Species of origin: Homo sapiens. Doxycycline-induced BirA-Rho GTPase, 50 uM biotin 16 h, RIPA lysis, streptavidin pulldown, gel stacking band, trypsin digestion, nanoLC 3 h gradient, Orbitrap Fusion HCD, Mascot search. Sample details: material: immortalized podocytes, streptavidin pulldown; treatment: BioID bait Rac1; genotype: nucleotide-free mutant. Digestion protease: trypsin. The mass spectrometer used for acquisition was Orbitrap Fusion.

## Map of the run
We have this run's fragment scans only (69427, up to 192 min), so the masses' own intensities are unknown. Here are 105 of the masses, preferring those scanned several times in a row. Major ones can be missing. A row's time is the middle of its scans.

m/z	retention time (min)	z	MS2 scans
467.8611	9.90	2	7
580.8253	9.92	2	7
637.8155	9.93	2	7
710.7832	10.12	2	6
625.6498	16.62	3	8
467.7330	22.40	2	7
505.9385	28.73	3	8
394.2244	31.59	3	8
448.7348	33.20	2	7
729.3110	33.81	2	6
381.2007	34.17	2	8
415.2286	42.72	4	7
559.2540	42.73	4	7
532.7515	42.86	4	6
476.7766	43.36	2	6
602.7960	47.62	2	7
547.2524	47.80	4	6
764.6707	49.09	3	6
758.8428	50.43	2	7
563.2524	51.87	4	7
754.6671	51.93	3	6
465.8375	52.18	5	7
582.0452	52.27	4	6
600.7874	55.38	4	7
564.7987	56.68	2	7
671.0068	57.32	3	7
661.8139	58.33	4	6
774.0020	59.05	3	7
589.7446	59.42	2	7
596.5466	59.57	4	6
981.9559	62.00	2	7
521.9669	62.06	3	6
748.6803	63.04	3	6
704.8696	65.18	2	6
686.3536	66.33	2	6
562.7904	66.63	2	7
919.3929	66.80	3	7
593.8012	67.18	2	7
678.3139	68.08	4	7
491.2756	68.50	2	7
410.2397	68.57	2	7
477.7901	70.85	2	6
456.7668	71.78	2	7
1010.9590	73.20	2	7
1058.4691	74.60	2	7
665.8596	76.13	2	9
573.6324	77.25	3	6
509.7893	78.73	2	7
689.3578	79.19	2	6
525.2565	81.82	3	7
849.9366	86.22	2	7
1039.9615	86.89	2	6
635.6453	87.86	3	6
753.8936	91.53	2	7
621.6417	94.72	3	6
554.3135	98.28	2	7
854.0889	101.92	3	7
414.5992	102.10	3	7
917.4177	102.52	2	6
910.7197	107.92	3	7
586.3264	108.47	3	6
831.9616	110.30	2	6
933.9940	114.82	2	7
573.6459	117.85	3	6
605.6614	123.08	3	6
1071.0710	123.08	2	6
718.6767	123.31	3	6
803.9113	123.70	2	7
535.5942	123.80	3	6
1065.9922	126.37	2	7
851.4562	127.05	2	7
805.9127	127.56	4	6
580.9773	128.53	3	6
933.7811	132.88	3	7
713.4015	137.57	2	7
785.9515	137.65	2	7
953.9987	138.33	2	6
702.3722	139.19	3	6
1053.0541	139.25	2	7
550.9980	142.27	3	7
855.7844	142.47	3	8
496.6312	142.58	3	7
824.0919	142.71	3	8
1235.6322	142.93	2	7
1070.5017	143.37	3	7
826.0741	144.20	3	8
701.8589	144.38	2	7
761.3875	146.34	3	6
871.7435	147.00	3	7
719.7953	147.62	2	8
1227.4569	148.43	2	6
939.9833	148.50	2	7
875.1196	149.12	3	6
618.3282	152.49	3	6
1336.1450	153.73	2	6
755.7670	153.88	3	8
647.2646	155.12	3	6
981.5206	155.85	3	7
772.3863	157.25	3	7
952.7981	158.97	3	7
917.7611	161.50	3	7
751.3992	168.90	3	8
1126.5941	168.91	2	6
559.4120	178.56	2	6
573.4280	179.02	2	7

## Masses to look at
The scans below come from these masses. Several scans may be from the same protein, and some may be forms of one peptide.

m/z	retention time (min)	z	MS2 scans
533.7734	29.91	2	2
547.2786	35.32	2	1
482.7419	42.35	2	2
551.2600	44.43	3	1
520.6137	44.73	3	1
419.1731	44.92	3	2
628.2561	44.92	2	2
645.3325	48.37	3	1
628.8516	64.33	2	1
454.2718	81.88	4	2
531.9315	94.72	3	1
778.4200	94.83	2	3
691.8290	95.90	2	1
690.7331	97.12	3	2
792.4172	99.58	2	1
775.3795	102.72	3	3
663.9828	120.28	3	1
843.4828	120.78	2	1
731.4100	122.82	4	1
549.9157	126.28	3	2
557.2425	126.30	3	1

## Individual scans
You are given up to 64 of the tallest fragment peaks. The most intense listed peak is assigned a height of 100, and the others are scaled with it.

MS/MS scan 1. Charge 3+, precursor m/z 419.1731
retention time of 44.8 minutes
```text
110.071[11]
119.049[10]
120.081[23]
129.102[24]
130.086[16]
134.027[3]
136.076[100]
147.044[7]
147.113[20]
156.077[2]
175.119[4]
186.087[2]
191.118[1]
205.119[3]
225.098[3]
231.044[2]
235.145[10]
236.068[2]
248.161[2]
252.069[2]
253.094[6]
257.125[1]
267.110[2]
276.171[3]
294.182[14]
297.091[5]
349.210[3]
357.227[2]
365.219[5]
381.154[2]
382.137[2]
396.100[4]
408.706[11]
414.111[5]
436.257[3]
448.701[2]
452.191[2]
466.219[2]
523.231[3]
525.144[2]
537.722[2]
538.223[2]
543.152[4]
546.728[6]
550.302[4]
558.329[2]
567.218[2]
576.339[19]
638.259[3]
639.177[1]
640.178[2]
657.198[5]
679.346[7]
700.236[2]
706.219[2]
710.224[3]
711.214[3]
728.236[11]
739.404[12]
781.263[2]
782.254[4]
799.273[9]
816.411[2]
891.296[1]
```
Ion assignments: 110.07 (immonium H), 120.08 (immonium F), 129.10 (y1-H2O), 130.09 (y1-NH3), 136.08 (immonium Y), 147.11 (y1), 186.09 (int(NA)), 225.10 (int(DH-CO)), 253.09 (int(DH)), 257.13 (int(NAA)), 267.11 (int(HE)), 276.17 (y2-H2O), 294.18 (y2), 297.09 (a2), 365.22 (y3), 381.15 (int(HEN)), 382.14 (int(DHE)), 408.71 (y7 2+), 414.11 (int(C(+58.01)DH)), 436.26 (y4), 452.19 (int(HENA)), 466.22 (y8 2+), 537.72 (y9-H2O 2+), 538.22 (y9-H2O 2+ isotope), 543.15 (int(C(+58.01)DHE)), 546.73 (y9 2+), 550.30 (y5), 679.35 (y6), 706.22 (b5), 816.41 (y7), 891.30 (b7)
Candidates:
1) YC(+58.01)DHENAAFK, 0.99
Source protein: Torsin-1A-interacting protein 1 (TOR1AIP1, Q5JTV8) (or a close relative)

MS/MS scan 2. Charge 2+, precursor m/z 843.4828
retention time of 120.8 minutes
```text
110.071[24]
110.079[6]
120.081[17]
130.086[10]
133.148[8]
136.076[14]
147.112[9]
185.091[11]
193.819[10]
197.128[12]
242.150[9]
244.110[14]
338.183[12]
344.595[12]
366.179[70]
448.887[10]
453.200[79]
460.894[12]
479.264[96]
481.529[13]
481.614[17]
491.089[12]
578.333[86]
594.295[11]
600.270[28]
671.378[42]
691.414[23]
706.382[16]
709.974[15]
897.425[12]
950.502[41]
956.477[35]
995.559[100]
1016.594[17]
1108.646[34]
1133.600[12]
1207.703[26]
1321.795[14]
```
Ion assignments: 110.07 (immonium H), 130.09 (y1-NH3), 147.11 (y1), 197.13 (int(PV)), 338.18 (a3), 366.18 (b3), 479.26 (b4), 578.33 (b5), 671.38 (y6), 691.41 (b6), 995.56 (y9), 1108.65 (y10), 1207.70 (y11)
Candidates:
1) (+27.99)-ISHLVLPVQPENALK, 0.25
2) IS(+27.99)HLVLPVQPENALK, 0.10
Localization is not certain.
Source protein: Torsin-1A-interacting protein 1 (TOR1AIP1, Q5JTV8), if the peptide is right

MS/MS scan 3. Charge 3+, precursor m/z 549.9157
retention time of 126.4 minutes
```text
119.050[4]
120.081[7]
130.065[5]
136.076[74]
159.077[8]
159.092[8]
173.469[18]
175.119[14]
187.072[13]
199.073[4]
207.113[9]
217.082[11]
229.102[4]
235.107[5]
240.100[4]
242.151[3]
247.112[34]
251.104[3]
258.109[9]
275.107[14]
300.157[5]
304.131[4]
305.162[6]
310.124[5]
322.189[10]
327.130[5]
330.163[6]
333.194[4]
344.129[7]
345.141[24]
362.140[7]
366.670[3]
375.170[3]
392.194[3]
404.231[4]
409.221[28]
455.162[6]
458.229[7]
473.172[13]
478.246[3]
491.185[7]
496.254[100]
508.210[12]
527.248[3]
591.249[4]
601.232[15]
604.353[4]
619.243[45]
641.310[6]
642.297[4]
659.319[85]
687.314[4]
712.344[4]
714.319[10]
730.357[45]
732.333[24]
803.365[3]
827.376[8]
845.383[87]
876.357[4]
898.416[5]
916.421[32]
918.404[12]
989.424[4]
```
Ion assignments: 120.08 (immonium F), 136.08 (immonium Y), 159.08 (int(AD-CO)), 175.12 (y1), 187.07 (int(AD)), 199.07 (int(SE-H2O)), 207.11 (int(AY-CO)), 217.08 (int(SE)), 235.11 (int(AY)), 240.10 (int(EQ-H2O)), 242.15 (int(QI)), 247.11 (a2), 251.10 (int(YS)), 258.11 (int(EQ)), 275.11 (b2), 300.16 (int(IAD)), 305.16 (y2-NH3), 322.19 (y2), 327.13 (int(SEQ-H2O)), 330.16 (y5 2+), 344.13 (b3-H2O), 345.14 (int(SEQ)), 362.14 (b3), 392.19 (y3-NH3), 409.22 (y3), 458.23 (int(LSEQ)), 473.17 (b4-H2O), 478.25 (y4-H2O), 491.19 (b4), 496.25 (y4), 591.25 (a5), 601.23 (b5-H2O), 619.24 (b5), 641.31 (y5-H2O), 642.30 (y5-NH3), 659.32 (y5), 712.34 (y6-H2O), 714.32 (b6-H2O), 730.36 (y6), 732.33 (b6), 803.37 (b7), 827.38 (y7-H2O), 845.38 (y7), 898.42 (y8-H2O), 916.42 (y8), 989.42 (b9)
Candidates:
1) C(+58.01)LSEQIADAYSSFR, 0.99
Source protein: Torsin-1A-interacting protein 1 (TOR1AIP1, Q5JTV8)

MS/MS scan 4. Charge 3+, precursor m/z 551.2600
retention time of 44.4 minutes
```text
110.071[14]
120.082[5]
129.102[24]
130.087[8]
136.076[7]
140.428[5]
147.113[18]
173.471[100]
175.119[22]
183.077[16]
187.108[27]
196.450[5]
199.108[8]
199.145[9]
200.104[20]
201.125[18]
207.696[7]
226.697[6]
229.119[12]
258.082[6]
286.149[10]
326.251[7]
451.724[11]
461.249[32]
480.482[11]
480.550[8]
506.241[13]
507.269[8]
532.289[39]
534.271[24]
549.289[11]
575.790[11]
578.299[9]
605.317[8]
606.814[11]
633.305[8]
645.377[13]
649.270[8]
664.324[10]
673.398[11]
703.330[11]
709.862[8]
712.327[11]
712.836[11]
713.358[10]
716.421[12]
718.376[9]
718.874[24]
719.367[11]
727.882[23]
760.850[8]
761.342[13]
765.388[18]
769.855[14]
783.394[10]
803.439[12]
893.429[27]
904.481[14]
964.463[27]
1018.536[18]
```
Ion assignments: 129.10 (y1-H2O), 130.09 (y1-NH3), 147.11 (y1), 201.13 (a2), 229.12 (b2), 549.29 (y5), 575.79 (y10 2+), 633.31 (y11 2+), 664.32 (y6), 703.33 (y13-H2O 2+), 712.33 (y13 2+), 760.85 (y14-H2O 2+), 761.34 (y14-NH3 2+), 769.86 (y14 2+), 893.43 (y8), 964.46 (y9)
Candidates:
1) IDGTDK(+58.01)ATQDSDTVK, 0.75
Source protein: Torsin-1A-interacting protein 1 (TOR1AIP1, Q5JTV8), if the peptide is right

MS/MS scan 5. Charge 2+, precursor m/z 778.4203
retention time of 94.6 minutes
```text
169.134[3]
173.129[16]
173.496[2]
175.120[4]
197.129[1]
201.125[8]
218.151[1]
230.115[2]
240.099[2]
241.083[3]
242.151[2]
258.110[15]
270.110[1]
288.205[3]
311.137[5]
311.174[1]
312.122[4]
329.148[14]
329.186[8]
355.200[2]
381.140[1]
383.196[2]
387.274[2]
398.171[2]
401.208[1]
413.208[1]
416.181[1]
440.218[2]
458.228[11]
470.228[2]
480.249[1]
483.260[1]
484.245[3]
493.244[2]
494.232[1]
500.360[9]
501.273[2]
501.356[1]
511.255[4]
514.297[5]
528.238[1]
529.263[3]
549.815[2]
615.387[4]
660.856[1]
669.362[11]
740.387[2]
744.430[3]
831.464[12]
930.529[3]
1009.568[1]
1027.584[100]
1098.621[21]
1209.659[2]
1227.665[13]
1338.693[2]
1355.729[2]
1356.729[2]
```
Ion assignments: 169.13 (int(PV-CO)), 173.13 (a2), 175.12 (y1), 197.13 (int(PV)), 201.13 (b2), 230.12 (int(QE-CO)), 240.10 (int(QE-H2O)), 242.15 (int(IQ)), 258.11 (int(QE)), 288.21 (y2), 311.14 (int(QEA-H2O)), 311.17 (b3-H2O), 329.15 (int(QEA)), 329.19 (b3), 355.20 (int(APVS)), 387.27 (y3), 413.21 (int(PVSE)), 440.22 (b4-H2O), 458.23 (b4), 500.36 (y4), 501.27 (a5), 511.26 (b5-H2O), 514.30 (y9 2+), 529.26 (b5), 549.82 (y10 2+), 615.39 (y5), 669.36 (y12-H2O 2+), 744.43 (y6), 831.46 (y7), 930.53 (y8), 1009.57 (y9-H2O), 1027.58 (y9), 1098.62 (y10), 1209.66 (y11-H2O), 1227.67 (y11), 1338.69 (y12-NH3), 1355.73 (y12), 1356.73 (y12 isotope)
Candidates:
1) SIQEAPVSEDLVIR, 0.99
Source protein: Torsin-1A-interacting protein 1 (TOR1AIP1, Q5JTV8)

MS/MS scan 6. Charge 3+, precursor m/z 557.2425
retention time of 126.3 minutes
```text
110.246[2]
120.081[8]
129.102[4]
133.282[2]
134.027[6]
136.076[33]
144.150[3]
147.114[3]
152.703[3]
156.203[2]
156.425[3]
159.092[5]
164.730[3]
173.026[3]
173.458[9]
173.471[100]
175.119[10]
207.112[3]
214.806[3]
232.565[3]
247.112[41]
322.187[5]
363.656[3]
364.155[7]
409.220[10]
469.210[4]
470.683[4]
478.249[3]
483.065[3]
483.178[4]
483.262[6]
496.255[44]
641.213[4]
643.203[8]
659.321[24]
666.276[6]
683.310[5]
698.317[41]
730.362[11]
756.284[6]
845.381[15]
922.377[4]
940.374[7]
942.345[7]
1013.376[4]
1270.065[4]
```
Relative to scan 3, the neutral mass is about 21.98 Da heavier. Recurring here: that scan's y1, y2, y3, y4, y5, y6 and y7. Moved by the same mass: that scan's b5 to 641.21.
Ion assignments: 120.08 (immonium F), 134.03 (a1), 136.08 (immonium Y), 175.12 (y1), 247.11 (a2), 322.19 (y2), 409.22 (y3), 478.25 (y4-H2O), 496.26 (y4), 641.21 (b5), 659.32 (y5), 698.32 (y12 2+), 730.36 (y6), 845.38 (y7), 940.37 (b8)
Candidates:
1) C(+58.01)LSEQIADAYSSFR with a sodium ion in place of a proton (+21.982 Da) (unlocalised), 0.90
Source protein: Torsin-1A-interacting protein 1 (TOR1AIP1, Q5JTV8)

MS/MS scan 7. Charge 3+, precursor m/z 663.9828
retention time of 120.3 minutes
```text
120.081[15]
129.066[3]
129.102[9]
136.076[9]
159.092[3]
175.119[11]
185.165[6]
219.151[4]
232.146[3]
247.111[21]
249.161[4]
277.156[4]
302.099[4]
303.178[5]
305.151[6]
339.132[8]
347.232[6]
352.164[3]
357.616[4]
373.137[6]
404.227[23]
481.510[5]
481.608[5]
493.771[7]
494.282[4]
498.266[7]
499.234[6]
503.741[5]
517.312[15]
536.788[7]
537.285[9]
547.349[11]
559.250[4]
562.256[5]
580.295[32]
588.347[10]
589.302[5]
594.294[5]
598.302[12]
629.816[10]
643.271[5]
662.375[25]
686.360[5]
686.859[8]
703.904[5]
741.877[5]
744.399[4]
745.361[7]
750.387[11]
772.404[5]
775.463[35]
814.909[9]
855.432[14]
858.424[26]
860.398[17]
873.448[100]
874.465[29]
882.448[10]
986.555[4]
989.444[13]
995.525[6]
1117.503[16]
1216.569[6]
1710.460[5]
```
Ion assignments: 120.08 (immonium F), 136.08 (immonium Y), 175.12 (y1), 247.11 (a2), 517.31 (y4), 536.79 (y9 2+), 537.29 (y9 2+ isotope), 594.29 (y10 2+), 629.82 (y11 2+), 686.36 (y12 2+), 686.86 (y12 2+ isotope), 741.88 (y13-NH3 2+), 750.39 (y13 2+), 814.91 (y14 2+), 858.42 (y15 2+), 989.44 (b9)
Candidates:
1) C(+58.01)LSEQIADAYSSFRSVR, 0.99
Source protein: Torsin-1A-interacting protein 1 (TOR1AIP1, Q5JTV8)

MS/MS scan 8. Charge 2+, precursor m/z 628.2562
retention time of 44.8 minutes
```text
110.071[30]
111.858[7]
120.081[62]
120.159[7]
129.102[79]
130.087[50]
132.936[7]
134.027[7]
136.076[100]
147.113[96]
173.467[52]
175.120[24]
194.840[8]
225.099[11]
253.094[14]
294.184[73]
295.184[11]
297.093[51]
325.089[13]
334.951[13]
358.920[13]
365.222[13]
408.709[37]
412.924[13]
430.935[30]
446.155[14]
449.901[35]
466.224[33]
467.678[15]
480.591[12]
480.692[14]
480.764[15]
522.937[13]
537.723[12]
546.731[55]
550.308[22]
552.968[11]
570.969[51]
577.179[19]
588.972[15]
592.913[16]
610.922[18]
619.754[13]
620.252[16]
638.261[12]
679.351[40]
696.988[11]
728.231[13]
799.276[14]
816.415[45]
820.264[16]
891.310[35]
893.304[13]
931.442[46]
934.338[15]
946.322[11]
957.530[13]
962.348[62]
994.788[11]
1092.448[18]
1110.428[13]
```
The same neutral mass as scan 1, at another charge and at about the same time. The peaks in common include that scan's y2, y3, y5, y6, y7, y7 2+, y8 2+ and y9 2+.
Ion assignments: 110.07 (immonium H), 120.08 (immonium F), 129.10 (y1-H2O), 130.09 (y1-NH3), 136.08 (immonium Y), 147.11 (y1), 225.10 (int(DH-CO)), 253.09 (int(DH)), 294.18 (y2), 297.09 (a2), 325.09 (b2), 365.22 (y3), 408.71 (y7 2+), 446.16 (b7 2+), 466.22 (y8 2+), 537.72 (y9-H2O 2+), 546.73 (y9 2+), 550.31 (y5), 577.18 (b4), 619.75 (prec-NH3 2+), 620.25 (prec-NH3 2+ isotope), 679.35 (y6), 816.42 (y7), 820.26 (b6), 891.31 (b7), 931.44 (y8), 962.35 (b8), 1092.45 (y9)
Candidates:
1) YC(+58.01)DHENAAFK, 0.99
Source protein: Torsin-1A-interacting protein 1 (TOR1AIP1, Q5JTV8) (or a close relative)

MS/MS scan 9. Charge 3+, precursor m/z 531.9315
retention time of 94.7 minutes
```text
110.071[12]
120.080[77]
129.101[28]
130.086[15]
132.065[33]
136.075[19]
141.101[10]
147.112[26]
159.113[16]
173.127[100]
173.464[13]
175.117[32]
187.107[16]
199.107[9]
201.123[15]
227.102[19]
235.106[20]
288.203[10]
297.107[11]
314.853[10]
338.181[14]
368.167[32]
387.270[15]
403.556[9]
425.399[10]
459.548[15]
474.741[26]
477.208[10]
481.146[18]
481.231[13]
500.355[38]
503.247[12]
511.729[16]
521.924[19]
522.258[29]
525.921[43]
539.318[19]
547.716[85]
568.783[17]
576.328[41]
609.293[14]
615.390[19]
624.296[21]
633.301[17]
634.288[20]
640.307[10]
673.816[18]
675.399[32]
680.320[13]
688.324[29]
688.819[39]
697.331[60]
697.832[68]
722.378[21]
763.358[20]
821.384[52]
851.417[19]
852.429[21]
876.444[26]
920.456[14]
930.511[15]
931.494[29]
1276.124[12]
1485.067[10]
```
Compared with scan 5, the neutral mass is about 37.95 Da heavier. Recurring here: that scan's b2, y1, y2, y3, y4 and y5. Shifted by that mass, divided by the ion's charge: scan 5's y10 2+ to 568.78.
Ion assignments: 173.13 (a2), 175.12 (y1), 201.12 (b2), 288.20 (y2), 387.27 (y3), 500.36 (y4), 525.92 (prec-H2O 3+), 568.78 (y10 2+), 609.29 (b6-NH3), 615.39 (y5), 624.30 (y11-H2O 2+), 633.30 (y11 2+), 688.32 (y12-H2O 2+), 688.82 (y12-NH3 2+), 697.33 (y12 2+), 697.83 (y12 2+ isotope)
Candidates:
1) SIQEAPVSEDLVIR plus a calcium ion in place of two protons (+37.947 Da), site not determined, 0.90
Source protein: Torsin-1A-interacting protein 1 (TOR1AIP1, Q5JTV8)

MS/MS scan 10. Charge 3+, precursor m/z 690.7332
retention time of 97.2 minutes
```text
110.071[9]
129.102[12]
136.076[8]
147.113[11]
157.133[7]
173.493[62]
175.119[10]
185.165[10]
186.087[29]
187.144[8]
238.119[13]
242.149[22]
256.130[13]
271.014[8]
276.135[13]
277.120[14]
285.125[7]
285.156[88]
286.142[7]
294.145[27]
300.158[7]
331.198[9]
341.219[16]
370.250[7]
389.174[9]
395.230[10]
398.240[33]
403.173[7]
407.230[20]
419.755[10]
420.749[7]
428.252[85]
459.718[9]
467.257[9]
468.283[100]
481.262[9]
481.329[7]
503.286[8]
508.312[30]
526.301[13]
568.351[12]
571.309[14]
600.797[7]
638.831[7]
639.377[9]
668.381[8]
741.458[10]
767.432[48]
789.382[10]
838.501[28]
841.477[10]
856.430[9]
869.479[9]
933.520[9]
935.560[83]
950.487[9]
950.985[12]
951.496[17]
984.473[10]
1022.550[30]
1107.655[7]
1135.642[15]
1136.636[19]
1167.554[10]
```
Ion assignments: 129.10 (y1-H2O), 147.11 (y1), 157.13 (a2), 238.12 (int(PSA-H2O)), 256.13 (int(PSA)), 331.20 (y3), 395.23 (int(LPPS)), 419.76 (y8 2+), 428.25 (y4), 467.26 (b9-H2O 2+), 468.28 (y9 2+), 508.31 (int(PPSLI)), 571.31 (b5), 741.46 (y7), 767.43 (b7), 838.50 (y8), 933.52 (b9-H2O), 935.56 (y9), 1022.55 (b10), 1135.64 (b11), 1136.64 (b11 isotope)
Candidates:
1) ALEKEPVPSALPPSLIPPSK, 0.99
Source protein: Epidermal growth factor receptor substrate 15-like 1 (EPS15L1, Q9UBC2)

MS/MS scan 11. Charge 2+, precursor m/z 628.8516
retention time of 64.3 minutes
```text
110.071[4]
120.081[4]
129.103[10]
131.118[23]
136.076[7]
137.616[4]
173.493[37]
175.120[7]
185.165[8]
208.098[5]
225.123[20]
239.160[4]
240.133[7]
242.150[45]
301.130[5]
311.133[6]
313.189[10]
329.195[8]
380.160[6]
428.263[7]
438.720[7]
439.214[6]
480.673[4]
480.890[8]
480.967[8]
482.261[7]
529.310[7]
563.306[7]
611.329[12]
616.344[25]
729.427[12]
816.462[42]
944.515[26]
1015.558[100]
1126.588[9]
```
Ion assignments: 175.12 (y1), 225.12 (b2-NH3), 242.15 (b2), 313.19 (b3), 329.20 (y3), 428.26 (y4), 529.31 (y5), 563.31 (y11-H2O 2+), 616.34 (y6), 729.43 (y7), 816.46 (y8), 944.52 (y9), 1015.56 (y10), 1126.59 (y11-NH3)
Candidates:
1) LQAQSLSTVGPR, 0.99
Source protein: U4/U6.U5 tri-snRNP-associated protein 1 (SART1, O43290)

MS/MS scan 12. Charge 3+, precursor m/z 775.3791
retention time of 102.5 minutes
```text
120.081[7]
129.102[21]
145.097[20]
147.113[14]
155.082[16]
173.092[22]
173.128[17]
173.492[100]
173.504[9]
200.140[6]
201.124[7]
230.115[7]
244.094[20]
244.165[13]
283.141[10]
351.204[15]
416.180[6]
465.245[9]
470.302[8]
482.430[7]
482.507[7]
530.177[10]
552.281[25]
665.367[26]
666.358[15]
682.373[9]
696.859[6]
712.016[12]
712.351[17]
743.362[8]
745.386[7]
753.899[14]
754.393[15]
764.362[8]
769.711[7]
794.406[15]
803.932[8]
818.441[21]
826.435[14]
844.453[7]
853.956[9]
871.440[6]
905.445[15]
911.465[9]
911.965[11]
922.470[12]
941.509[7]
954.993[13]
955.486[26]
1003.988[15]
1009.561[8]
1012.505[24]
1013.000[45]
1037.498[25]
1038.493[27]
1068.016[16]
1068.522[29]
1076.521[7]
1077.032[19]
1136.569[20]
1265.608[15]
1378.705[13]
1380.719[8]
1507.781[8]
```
Ion assignments: 120.08 (immonium F), 129.10 (y1-H2O), 145.10 (a2), 147.11 (y1), 155.08 (b2-H2O), 173.09 (b2), 173.13 (int(TV-CO)), 201.12 (int(TV)), 230.12 (int(TQ)), 244.09 (int(QD)), 283.14 (b3-H2O), 351.20 (y3), 416.18 (b4), 465.25 (y4), 470.30 (int(VKLE)), 552.28 (y5), 665.37 (y6), 745.39 (y13-NH3 2+), 753.90 (y13 2+), 769.71 (prec-NH3 3+), 794.41 (y7), 853.96 (y15 2+), 905.45 (y8-NH3), 911.47 (y16 2+), 911.97 (y16 2+ isotope), 922.47 (y8), 954.99 (y17 2+), 955.49 (y17 2+ isotope), 1003.99 (y18-NH3 2+), 1012.51 (y18 2+), 1013.00 (y18 2+ isotope), 1037.50 (y9), 1038.49 (y9 isotope), 1068.02 (y19-NH3 2+), 1068.52 (y19-NH3 2+ isotope), 1076.52 (y19 2+), 1136.57 (y10), 1265.61 (y11), 1378.71 (y12)
Candidates:
1) ATQDSDTVKLEVDQELSNGFK, 0.99
Source protein: Torsin-1A-interacting protein 1 (TOR1AIP1, Q5JTV8)

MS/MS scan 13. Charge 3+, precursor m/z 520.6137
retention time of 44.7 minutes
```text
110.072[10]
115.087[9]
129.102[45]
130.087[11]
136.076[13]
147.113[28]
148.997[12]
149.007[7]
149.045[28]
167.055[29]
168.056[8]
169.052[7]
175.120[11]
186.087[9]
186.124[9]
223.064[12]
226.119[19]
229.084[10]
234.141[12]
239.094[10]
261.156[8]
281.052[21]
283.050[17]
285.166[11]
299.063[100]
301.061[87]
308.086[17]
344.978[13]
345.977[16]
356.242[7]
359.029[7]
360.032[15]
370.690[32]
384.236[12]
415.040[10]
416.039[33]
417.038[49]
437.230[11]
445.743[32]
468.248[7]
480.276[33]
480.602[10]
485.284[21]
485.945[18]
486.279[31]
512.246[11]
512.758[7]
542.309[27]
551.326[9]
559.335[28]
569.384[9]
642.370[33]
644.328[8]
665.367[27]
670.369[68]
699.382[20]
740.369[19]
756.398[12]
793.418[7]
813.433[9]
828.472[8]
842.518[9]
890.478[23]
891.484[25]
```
Ion assignments: 129.10 (y1-H2O), 130.09 (y1-NH3), 147.11 (y1), 234.14 (b4-H2O 2+), 285.17 (b2), 356.24 (a3), 384.24 (b3), 437.23 (y8-NH3 2+), 445.74 (y8 2+), 468.25 (b4-NH3), 480.28 (y4), 485.28 (b4), 542.31 (b5), 551.33 (y5), 642.37 (a6), 665.37 (y6), 670.37 (b6), 793.42 (y7), 890.48 (y8), 891.48 (y8 isotope)
Candidates:
1) RQVTGQPQNASFVK, 0.99
Source protein: Torsin-1A-interacting protein 1 (TOR1AIP1, Q5JTV8)

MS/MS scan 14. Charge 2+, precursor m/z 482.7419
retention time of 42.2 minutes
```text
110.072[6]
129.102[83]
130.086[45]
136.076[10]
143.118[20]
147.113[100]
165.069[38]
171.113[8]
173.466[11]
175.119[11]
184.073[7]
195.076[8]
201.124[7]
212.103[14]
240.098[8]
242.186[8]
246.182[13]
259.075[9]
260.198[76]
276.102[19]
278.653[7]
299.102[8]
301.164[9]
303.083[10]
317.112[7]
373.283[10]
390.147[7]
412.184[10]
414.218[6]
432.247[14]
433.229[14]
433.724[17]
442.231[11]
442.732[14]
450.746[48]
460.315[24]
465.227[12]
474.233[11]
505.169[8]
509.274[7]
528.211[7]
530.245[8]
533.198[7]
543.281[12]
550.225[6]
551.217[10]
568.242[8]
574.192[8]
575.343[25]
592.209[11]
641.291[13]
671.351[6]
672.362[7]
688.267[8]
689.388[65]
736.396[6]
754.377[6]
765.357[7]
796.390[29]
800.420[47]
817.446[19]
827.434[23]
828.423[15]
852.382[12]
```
Ion assignments: 129.10 (y1-H2O), 130.09 (y1-NH3), 147.11 (y1), 201.12 (int(SI)), 212.10 (b2-CH4SO), 242.19 (y2-H2O), 259.08 (b2-NH3), 260.20 (y2), 276.10 (b2), 299.10 (int(NDS-H2O)), 317.11 (int(NDS)), 373.28 (y3), 390.15 (b3), 450.75 (prec-CH4SO 2+), 460.32 (y4), 474.23 (prec-NH3 2+), 505.17 (b4), 528.21 (b5-CH4SO), 574.19 (b5-H2O), 575.34 (y5), 592.21 (b5), 641.29 (b6-CH4SO), 672.36 (y6-NH3), 688.27 (b6-NH3), 689.39 (y6), 754.38 (b7-CH4SO), 800.42 (y7-NH3), 817.45 (y7)
Candidates:
1) M(+15.99)QNDSILK, 0.99
Source protein: Torsin-1A-interacting protein 1 (TOR1AIP1, Q5JTV8)

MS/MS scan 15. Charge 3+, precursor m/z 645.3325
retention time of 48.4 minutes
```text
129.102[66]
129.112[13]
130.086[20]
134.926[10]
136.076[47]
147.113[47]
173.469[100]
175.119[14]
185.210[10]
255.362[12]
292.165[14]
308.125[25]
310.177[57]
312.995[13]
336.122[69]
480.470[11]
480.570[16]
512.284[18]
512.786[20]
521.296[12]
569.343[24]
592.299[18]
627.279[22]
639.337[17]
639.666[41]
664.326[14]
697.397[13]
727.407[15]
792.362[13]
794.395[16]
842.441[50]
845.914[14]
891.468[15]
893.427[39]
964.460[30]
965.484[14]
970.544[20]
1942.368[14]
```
Ion assignments: 129.10 (y1-H2O), 130.09 (y1-NH3), 147.11 (y1), 512.28 (b10-H2O 2+), 512.79 (b10-NH3 2+), 521.30 (b10 2+), 569.34 (b5), 639.34 (prec-H2O 3+), 639.67 (prec-NH3 3+), 664.33 (y6), 727.41 (b7), 792.36 (y7), 794.40 (b15 2+), 842.44 (b8), 893.43 (y8), 964.46 (y9), 970.54 (b9)
Candidates:
1) AIRIDGTDKATQDSDTVK, 0.99
Source protein: Torsin-1A-interacting protein 1 (TOR1AIP1, Q5JTV8)

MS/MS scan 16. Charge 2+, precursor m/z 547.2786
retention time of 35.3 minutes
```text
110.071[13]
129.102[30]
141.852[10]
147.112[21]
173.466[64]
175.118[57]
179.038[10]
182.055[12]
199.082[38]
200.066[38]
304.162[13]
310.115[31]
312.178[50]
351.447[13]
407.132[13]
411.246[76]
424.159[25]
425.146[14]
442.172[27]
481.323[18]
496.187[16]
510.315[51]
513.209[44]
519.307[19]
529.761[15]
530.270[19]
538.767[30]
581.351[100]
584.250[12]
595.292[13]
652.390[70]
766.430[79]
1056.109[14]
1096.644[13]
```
Ion assignments: 110.07 (immonium H), 175.12 (y1), 182.06 (b2-H2O), 200.07 (b2), 310.12 (b3-H2O), 312.18 (y2), 411.25 (y3), 424.16 (b4-H2O), 425.15 (b4-NH3), 442.17 (b4), 510.32 (y4), 513.21 (b5), 538.77 (prec-NH3 2+), 581.35 (y5), 652.39 (y6), 766.43 (y7)
Candidates:
1) (+27.99)-NGQNAAVVHR, 0.85
Source protein: Torsin-1A-interacting protein 1 (TOR1AIP1, Q5JTV8)

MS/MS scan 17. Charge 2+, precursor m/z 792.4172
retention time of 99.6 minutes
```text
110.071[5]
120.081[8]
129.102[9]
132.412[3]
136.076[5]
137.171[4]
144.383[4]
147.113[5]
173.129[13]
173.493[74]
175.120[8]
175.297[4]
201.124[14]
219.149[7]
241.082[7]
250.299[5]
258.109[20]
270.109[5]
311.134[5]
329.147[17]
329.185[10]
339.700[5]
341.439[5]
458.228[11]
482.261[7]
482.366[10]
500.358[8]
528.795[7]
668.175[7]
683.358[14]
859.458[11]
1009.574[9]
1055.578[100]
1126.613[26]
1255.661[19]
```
Relative to scan 5, this peptide measures about 27.99 Da heavier. The peaks in common include that scan's b2, b3, b4, y1 and y4. Moved by the same mass: scan 5's y7 to 859.46, y9 to 1055.58, y10 to 1126.61, y11 to 1255.66.
Ion assignments: 173.13 (a2), 175.12 (y1), 201.12 (b2), 258.11 (int(QE)), 329.15 (int(QEA)), 329.19 (b3), 458.23 (b4), 500.36 (y4), 683.36 (y12-H2O 2+), 859.46 (y7), 1055.58 (y9), 1126.61 (y10), 1255.66 (y11)
Candidates:
1) SIQEAPVS(+27.99)EDLVIR, 0.85
Source protein: Torsin-1A-interacting protein 1 (TOR1AIP1, Q5JTV8)

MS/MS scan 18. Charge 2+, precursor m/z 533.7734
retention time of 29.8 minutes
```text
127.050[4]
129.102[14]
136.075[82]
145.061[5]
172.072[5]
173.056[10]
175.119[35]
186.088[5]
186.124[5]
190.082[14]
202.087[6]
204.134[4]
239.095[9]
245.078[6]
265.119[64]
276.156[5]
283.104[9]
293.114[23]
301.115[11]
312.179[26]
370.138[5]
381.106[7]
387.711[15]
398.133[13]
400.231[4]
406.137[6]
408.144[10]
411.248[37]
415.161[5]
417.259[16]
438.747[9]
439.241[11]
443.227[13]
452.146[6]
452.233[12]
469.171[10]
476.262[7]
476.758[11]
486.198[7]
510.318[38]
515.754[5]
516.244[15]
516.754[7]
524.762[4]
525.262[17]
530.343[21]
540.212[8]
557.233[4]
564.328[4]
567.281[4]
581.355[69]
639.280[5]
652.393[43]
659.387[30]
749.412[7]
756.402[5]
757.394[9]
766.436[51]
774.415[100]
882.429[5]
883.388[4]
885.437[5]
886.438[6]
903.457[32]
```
Compared with scan 16, the neutral mass is about 27.01 Da lighter. Shared peaks include scan 16's y1, y2, y3, y4, y5, y6 and y7. Shifted by that mass: scan 16's b2 to 173.06, b4 to 415.16, b5 to 486.20.
Ion assignments: 145.06 (a2), 173.06 (b2), 175.12 (y1), 186.09 (int(GQ)), 283.10 (b3-H2O), 301.12 (b3), 312.18 (y2), 398.13 (b4-NH3), 411.25 (y3), 415.16 (b4), 439.24 (y8-NH3 2+), 469.17 (b5-NH3), 476.26 (y9 2+), 486.20 (b5), 510.32 (y4), 525.26 (prec-NH3 2+), 540.21 (b6-NH3), 557.23 (b6), 564.33 (y5-NH3), 581.36 (y5), 639.28 (b7-NH3), 652.39 (y6), 749.41 (y7-NH3), 766.44 (y7)
Candidates:
1) N(+0.98)GQNAAVVHR, 0.98
Source protein: Torsin-1A-interacting protein 1 (TOR1AIP1, Q5JTV8)

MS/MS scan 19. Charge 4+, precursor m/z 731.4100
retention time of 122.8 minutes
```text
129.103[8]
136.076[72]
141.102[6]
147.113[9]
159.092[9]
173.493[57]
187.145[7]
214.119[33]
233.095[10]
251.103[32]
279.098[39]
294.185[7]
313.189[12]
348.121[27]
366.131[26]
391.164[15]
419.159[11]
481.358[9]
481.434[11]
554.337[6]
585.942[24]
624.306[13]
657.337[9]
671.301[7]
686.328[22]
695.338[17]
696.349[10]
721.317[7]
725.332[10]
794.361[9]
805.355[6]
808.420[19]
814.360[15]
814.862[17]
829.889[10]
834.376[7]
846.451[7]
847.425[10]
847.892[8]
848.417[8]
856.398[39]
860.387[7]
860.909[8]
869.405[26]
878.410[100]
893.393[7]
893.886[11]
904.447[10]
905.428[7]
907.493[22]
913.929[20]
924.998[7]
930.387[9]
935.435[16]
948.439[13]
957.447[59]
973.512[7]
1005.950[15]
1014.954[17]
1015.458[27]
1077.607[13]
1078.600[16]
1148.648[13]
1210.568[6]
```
Ion assignments: 129.10 (y1-H2O), 147.11 (y1), 294.19 (y2), 624.31 (y6), 695.34 (y7), 808.42 (y8), 907.49 (y9), 1077.61 (y11), 1148.65 (y12)
Candidates:
1) VAETAVQLFISGDKVNVAGLVLAGSADFK isolated at M+3, 0.55
2) VAETAVQLFISGDKVN(+0.98)VAGLVLAGSADFK isolated at M+2, 0.30
The extra dalton could be deamidation or an isotope peak.
Source protein: Eukaryotic peptide chain release factor subunit 1 (ETF1, P62495)

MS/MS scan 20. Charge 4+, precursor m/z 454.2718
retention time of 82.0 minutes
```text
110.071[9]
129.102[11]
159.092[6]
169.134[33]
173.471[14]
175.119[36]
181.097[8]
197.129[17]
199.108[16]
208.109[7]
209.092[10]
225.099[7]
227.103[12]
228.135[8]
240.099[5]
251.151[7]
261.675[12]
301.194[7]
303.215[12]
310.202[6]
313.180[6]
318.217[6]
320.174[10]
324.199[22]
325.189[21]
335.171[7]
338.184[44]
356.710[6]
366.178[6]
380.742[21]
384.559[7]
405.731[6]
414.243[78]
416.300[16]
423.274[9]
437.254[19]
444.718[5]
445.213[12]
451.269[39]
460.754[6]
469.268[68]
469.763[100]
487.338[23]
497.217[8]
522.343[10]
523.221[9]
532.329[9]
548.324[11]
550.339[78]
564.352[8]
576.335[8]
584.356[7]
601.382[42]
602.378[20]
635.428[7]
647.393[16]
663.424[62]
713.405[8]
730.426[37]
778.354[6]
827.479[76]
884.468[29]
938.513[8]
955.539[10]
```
Ion assignments: 110.07 (immonium H), 169.13 (int(PV-CO)), 175.12 (y1), 197.13 (int(PV)), 199.11 (int(PE-CO)), 209.09 (int(PE-H2O)), 225.10 (int(SH)), 227.10 (int(PE)), 228.14 (int(VQ)), 251.15 (int(HL)), 301.19 (y5 2+), 303.22 (y2), 320.17 (b3-H2O), 325.19 (int(PVQ)), 338.18 (b3), 356.71 (y6-H2O 2+), 380.74 (b7 2+), 384.56 (y10 3+), 405.73 (y7-NH3 2+), 414.24 (y7 2+), 416.30 (y3), 423.27 (a4), 437.25 (int(SHLV)), 451.27 (b4), 469.27 (y8-H2O 2+), 469.76 (y8-NH3 2+), 487.34 (y4), 522.34 (a5), 532.33 (b5-H2O), 550.34 (b5), 576.34 (y10 2+), 584.36 (y5-NH3), 601.38 (y5), 635.43 (a6), 663.42 (b6), 713.41 (y6-NH3), 730.43 (y6), 827.48 (y7), 938.51 (y8-NH3), 955.54 (y8)
Candidates:
1) ISHLVLPVQPENALKR, 0.99
Source protein: Torsin-1A-interacting protein 1 (TOR1AIP1, Q5JTV8)

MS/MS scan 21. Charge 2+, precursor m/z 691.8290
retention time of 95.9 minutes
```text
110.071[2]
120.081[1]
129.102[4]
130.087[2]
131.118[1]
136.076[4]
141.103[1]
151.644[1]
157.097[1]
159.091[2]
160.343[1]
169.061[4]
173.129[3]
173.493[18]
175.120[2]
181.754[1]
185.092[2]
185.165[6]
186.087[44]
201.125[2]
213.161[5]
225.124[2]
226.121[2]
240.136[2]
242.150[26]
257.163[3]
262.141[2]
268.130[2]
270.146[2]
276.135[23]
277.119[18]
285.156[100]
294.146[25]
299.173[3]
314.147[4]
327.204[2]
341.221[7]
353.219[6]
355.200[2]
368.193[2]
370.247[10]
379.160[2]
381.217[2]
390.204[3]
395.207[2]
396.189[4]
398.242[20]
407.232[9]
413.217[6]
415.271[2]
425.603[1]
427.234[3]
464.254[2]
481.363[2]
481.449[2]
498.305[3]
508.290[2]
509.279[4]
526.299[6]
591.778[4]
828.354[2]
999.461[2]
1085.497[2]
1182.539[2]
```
Ion assignments: 129.10 (y1-H2O), 130.09 (y1-NH3), 136.08 (immonium Y), 173.13 (a2), 201.13 (b2), 262.14 (y2), 591.78 (y10 2+), 828.35 (y6), 1085.50 (y9), 1182.54 (y10)
Candidates:
1) SLPSAVYC(+58.01)IEDK, 0.40
Source protein: U4/U6.U5 tri-snRNP-associated protein 1 (SART1, O43290), if the peptide is right

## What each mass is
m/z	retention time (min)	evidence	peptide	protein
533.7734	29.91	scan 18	N(+0.98)GQNAAVVHR	TOR1AIP1
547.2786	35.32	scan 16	(+27.99)-NGQNAAVVHR	TOR1AIP1
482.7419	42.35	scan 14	M(+15.99)QNDSILK	TOR1AIP1
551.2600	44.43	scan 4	IDGTDK(+58.01)ATQDSDTVK (uncertain)	TOR1AIP1, if the peptide is right
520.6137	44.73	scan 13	RQVTGQPQNASFVK	TOR1AIP1
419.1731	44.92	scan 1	YC(+58.01)DHENAAFK	TOR1AIP1 (or a close relative)
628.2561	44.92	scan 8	YC(+58.01)DHENAAFK	TOR1AIP1 (or a close relative)
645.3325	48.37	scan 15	AIRIDGTDKATQDSDTVK	TOR1AIP1
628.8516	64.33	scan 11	LQAQSLSTVGPR	SART1
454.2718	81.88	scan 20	ISHLVLPVQPENALKR	TOR1AIP1
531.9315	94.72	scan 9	SIQEAPVSEDLVIR plus a calcium ion in place of two protons (+37.947 Da), site not determined	TOR1AIP1
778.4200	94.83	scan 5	SIQEAPVSEDLVIR	TOR1AIP1
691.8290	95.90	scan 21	SLPSAVYC(+58.01)IEDK (only a guess)	SART1, if the peptide is right
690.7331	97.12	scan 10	ALEKEPVPSALPPSLIPPSK	EPS15L1
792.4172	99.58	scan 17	SIQEAPVS(+27.99)EDLVIR	TOR1AIP1
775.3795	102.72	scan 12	ATQDSDTVKLEVDQELSNGFK	TOR1AIP1
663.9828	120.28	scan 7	C(+58.01)LSEQIADAYSSFRSVR	TOR1AIP1
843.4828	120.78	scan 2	(+27.99)-ISHLVLPVQPENALK (only a guess)	TOR1AIP1, if the peptide is right
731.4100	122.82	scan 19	VAETAVQLFISGDKVNVAGLVLAGSADFK isolated at M+3 (uncertain)	ETF1
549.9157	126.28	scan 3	C(+58.01)LSEQIADAYSSFR	TOR1AIP1
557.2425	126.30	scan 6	C(+58.01)LSEQIADAYSSFR plus a sodium ion in place of a proton (+21.982 Da), site not determined	TOR1AIP1

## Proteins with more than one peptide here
- Scans 1, 3, 5, 6, 7, 8, 9, 12, 13, 14, 15, 16, 17, 18 and 20: 10 peptides of Torsin-1A-interacting protein 1 (TOR1AIP1, Q5JTV8). These scans cover residues 179-192, 301-308, 321-334, 424-480, 495-504 and 564-579 of its 583 residues. 1 of the peptides could also come from a close relative. Scans 2 and 4 may belong here too.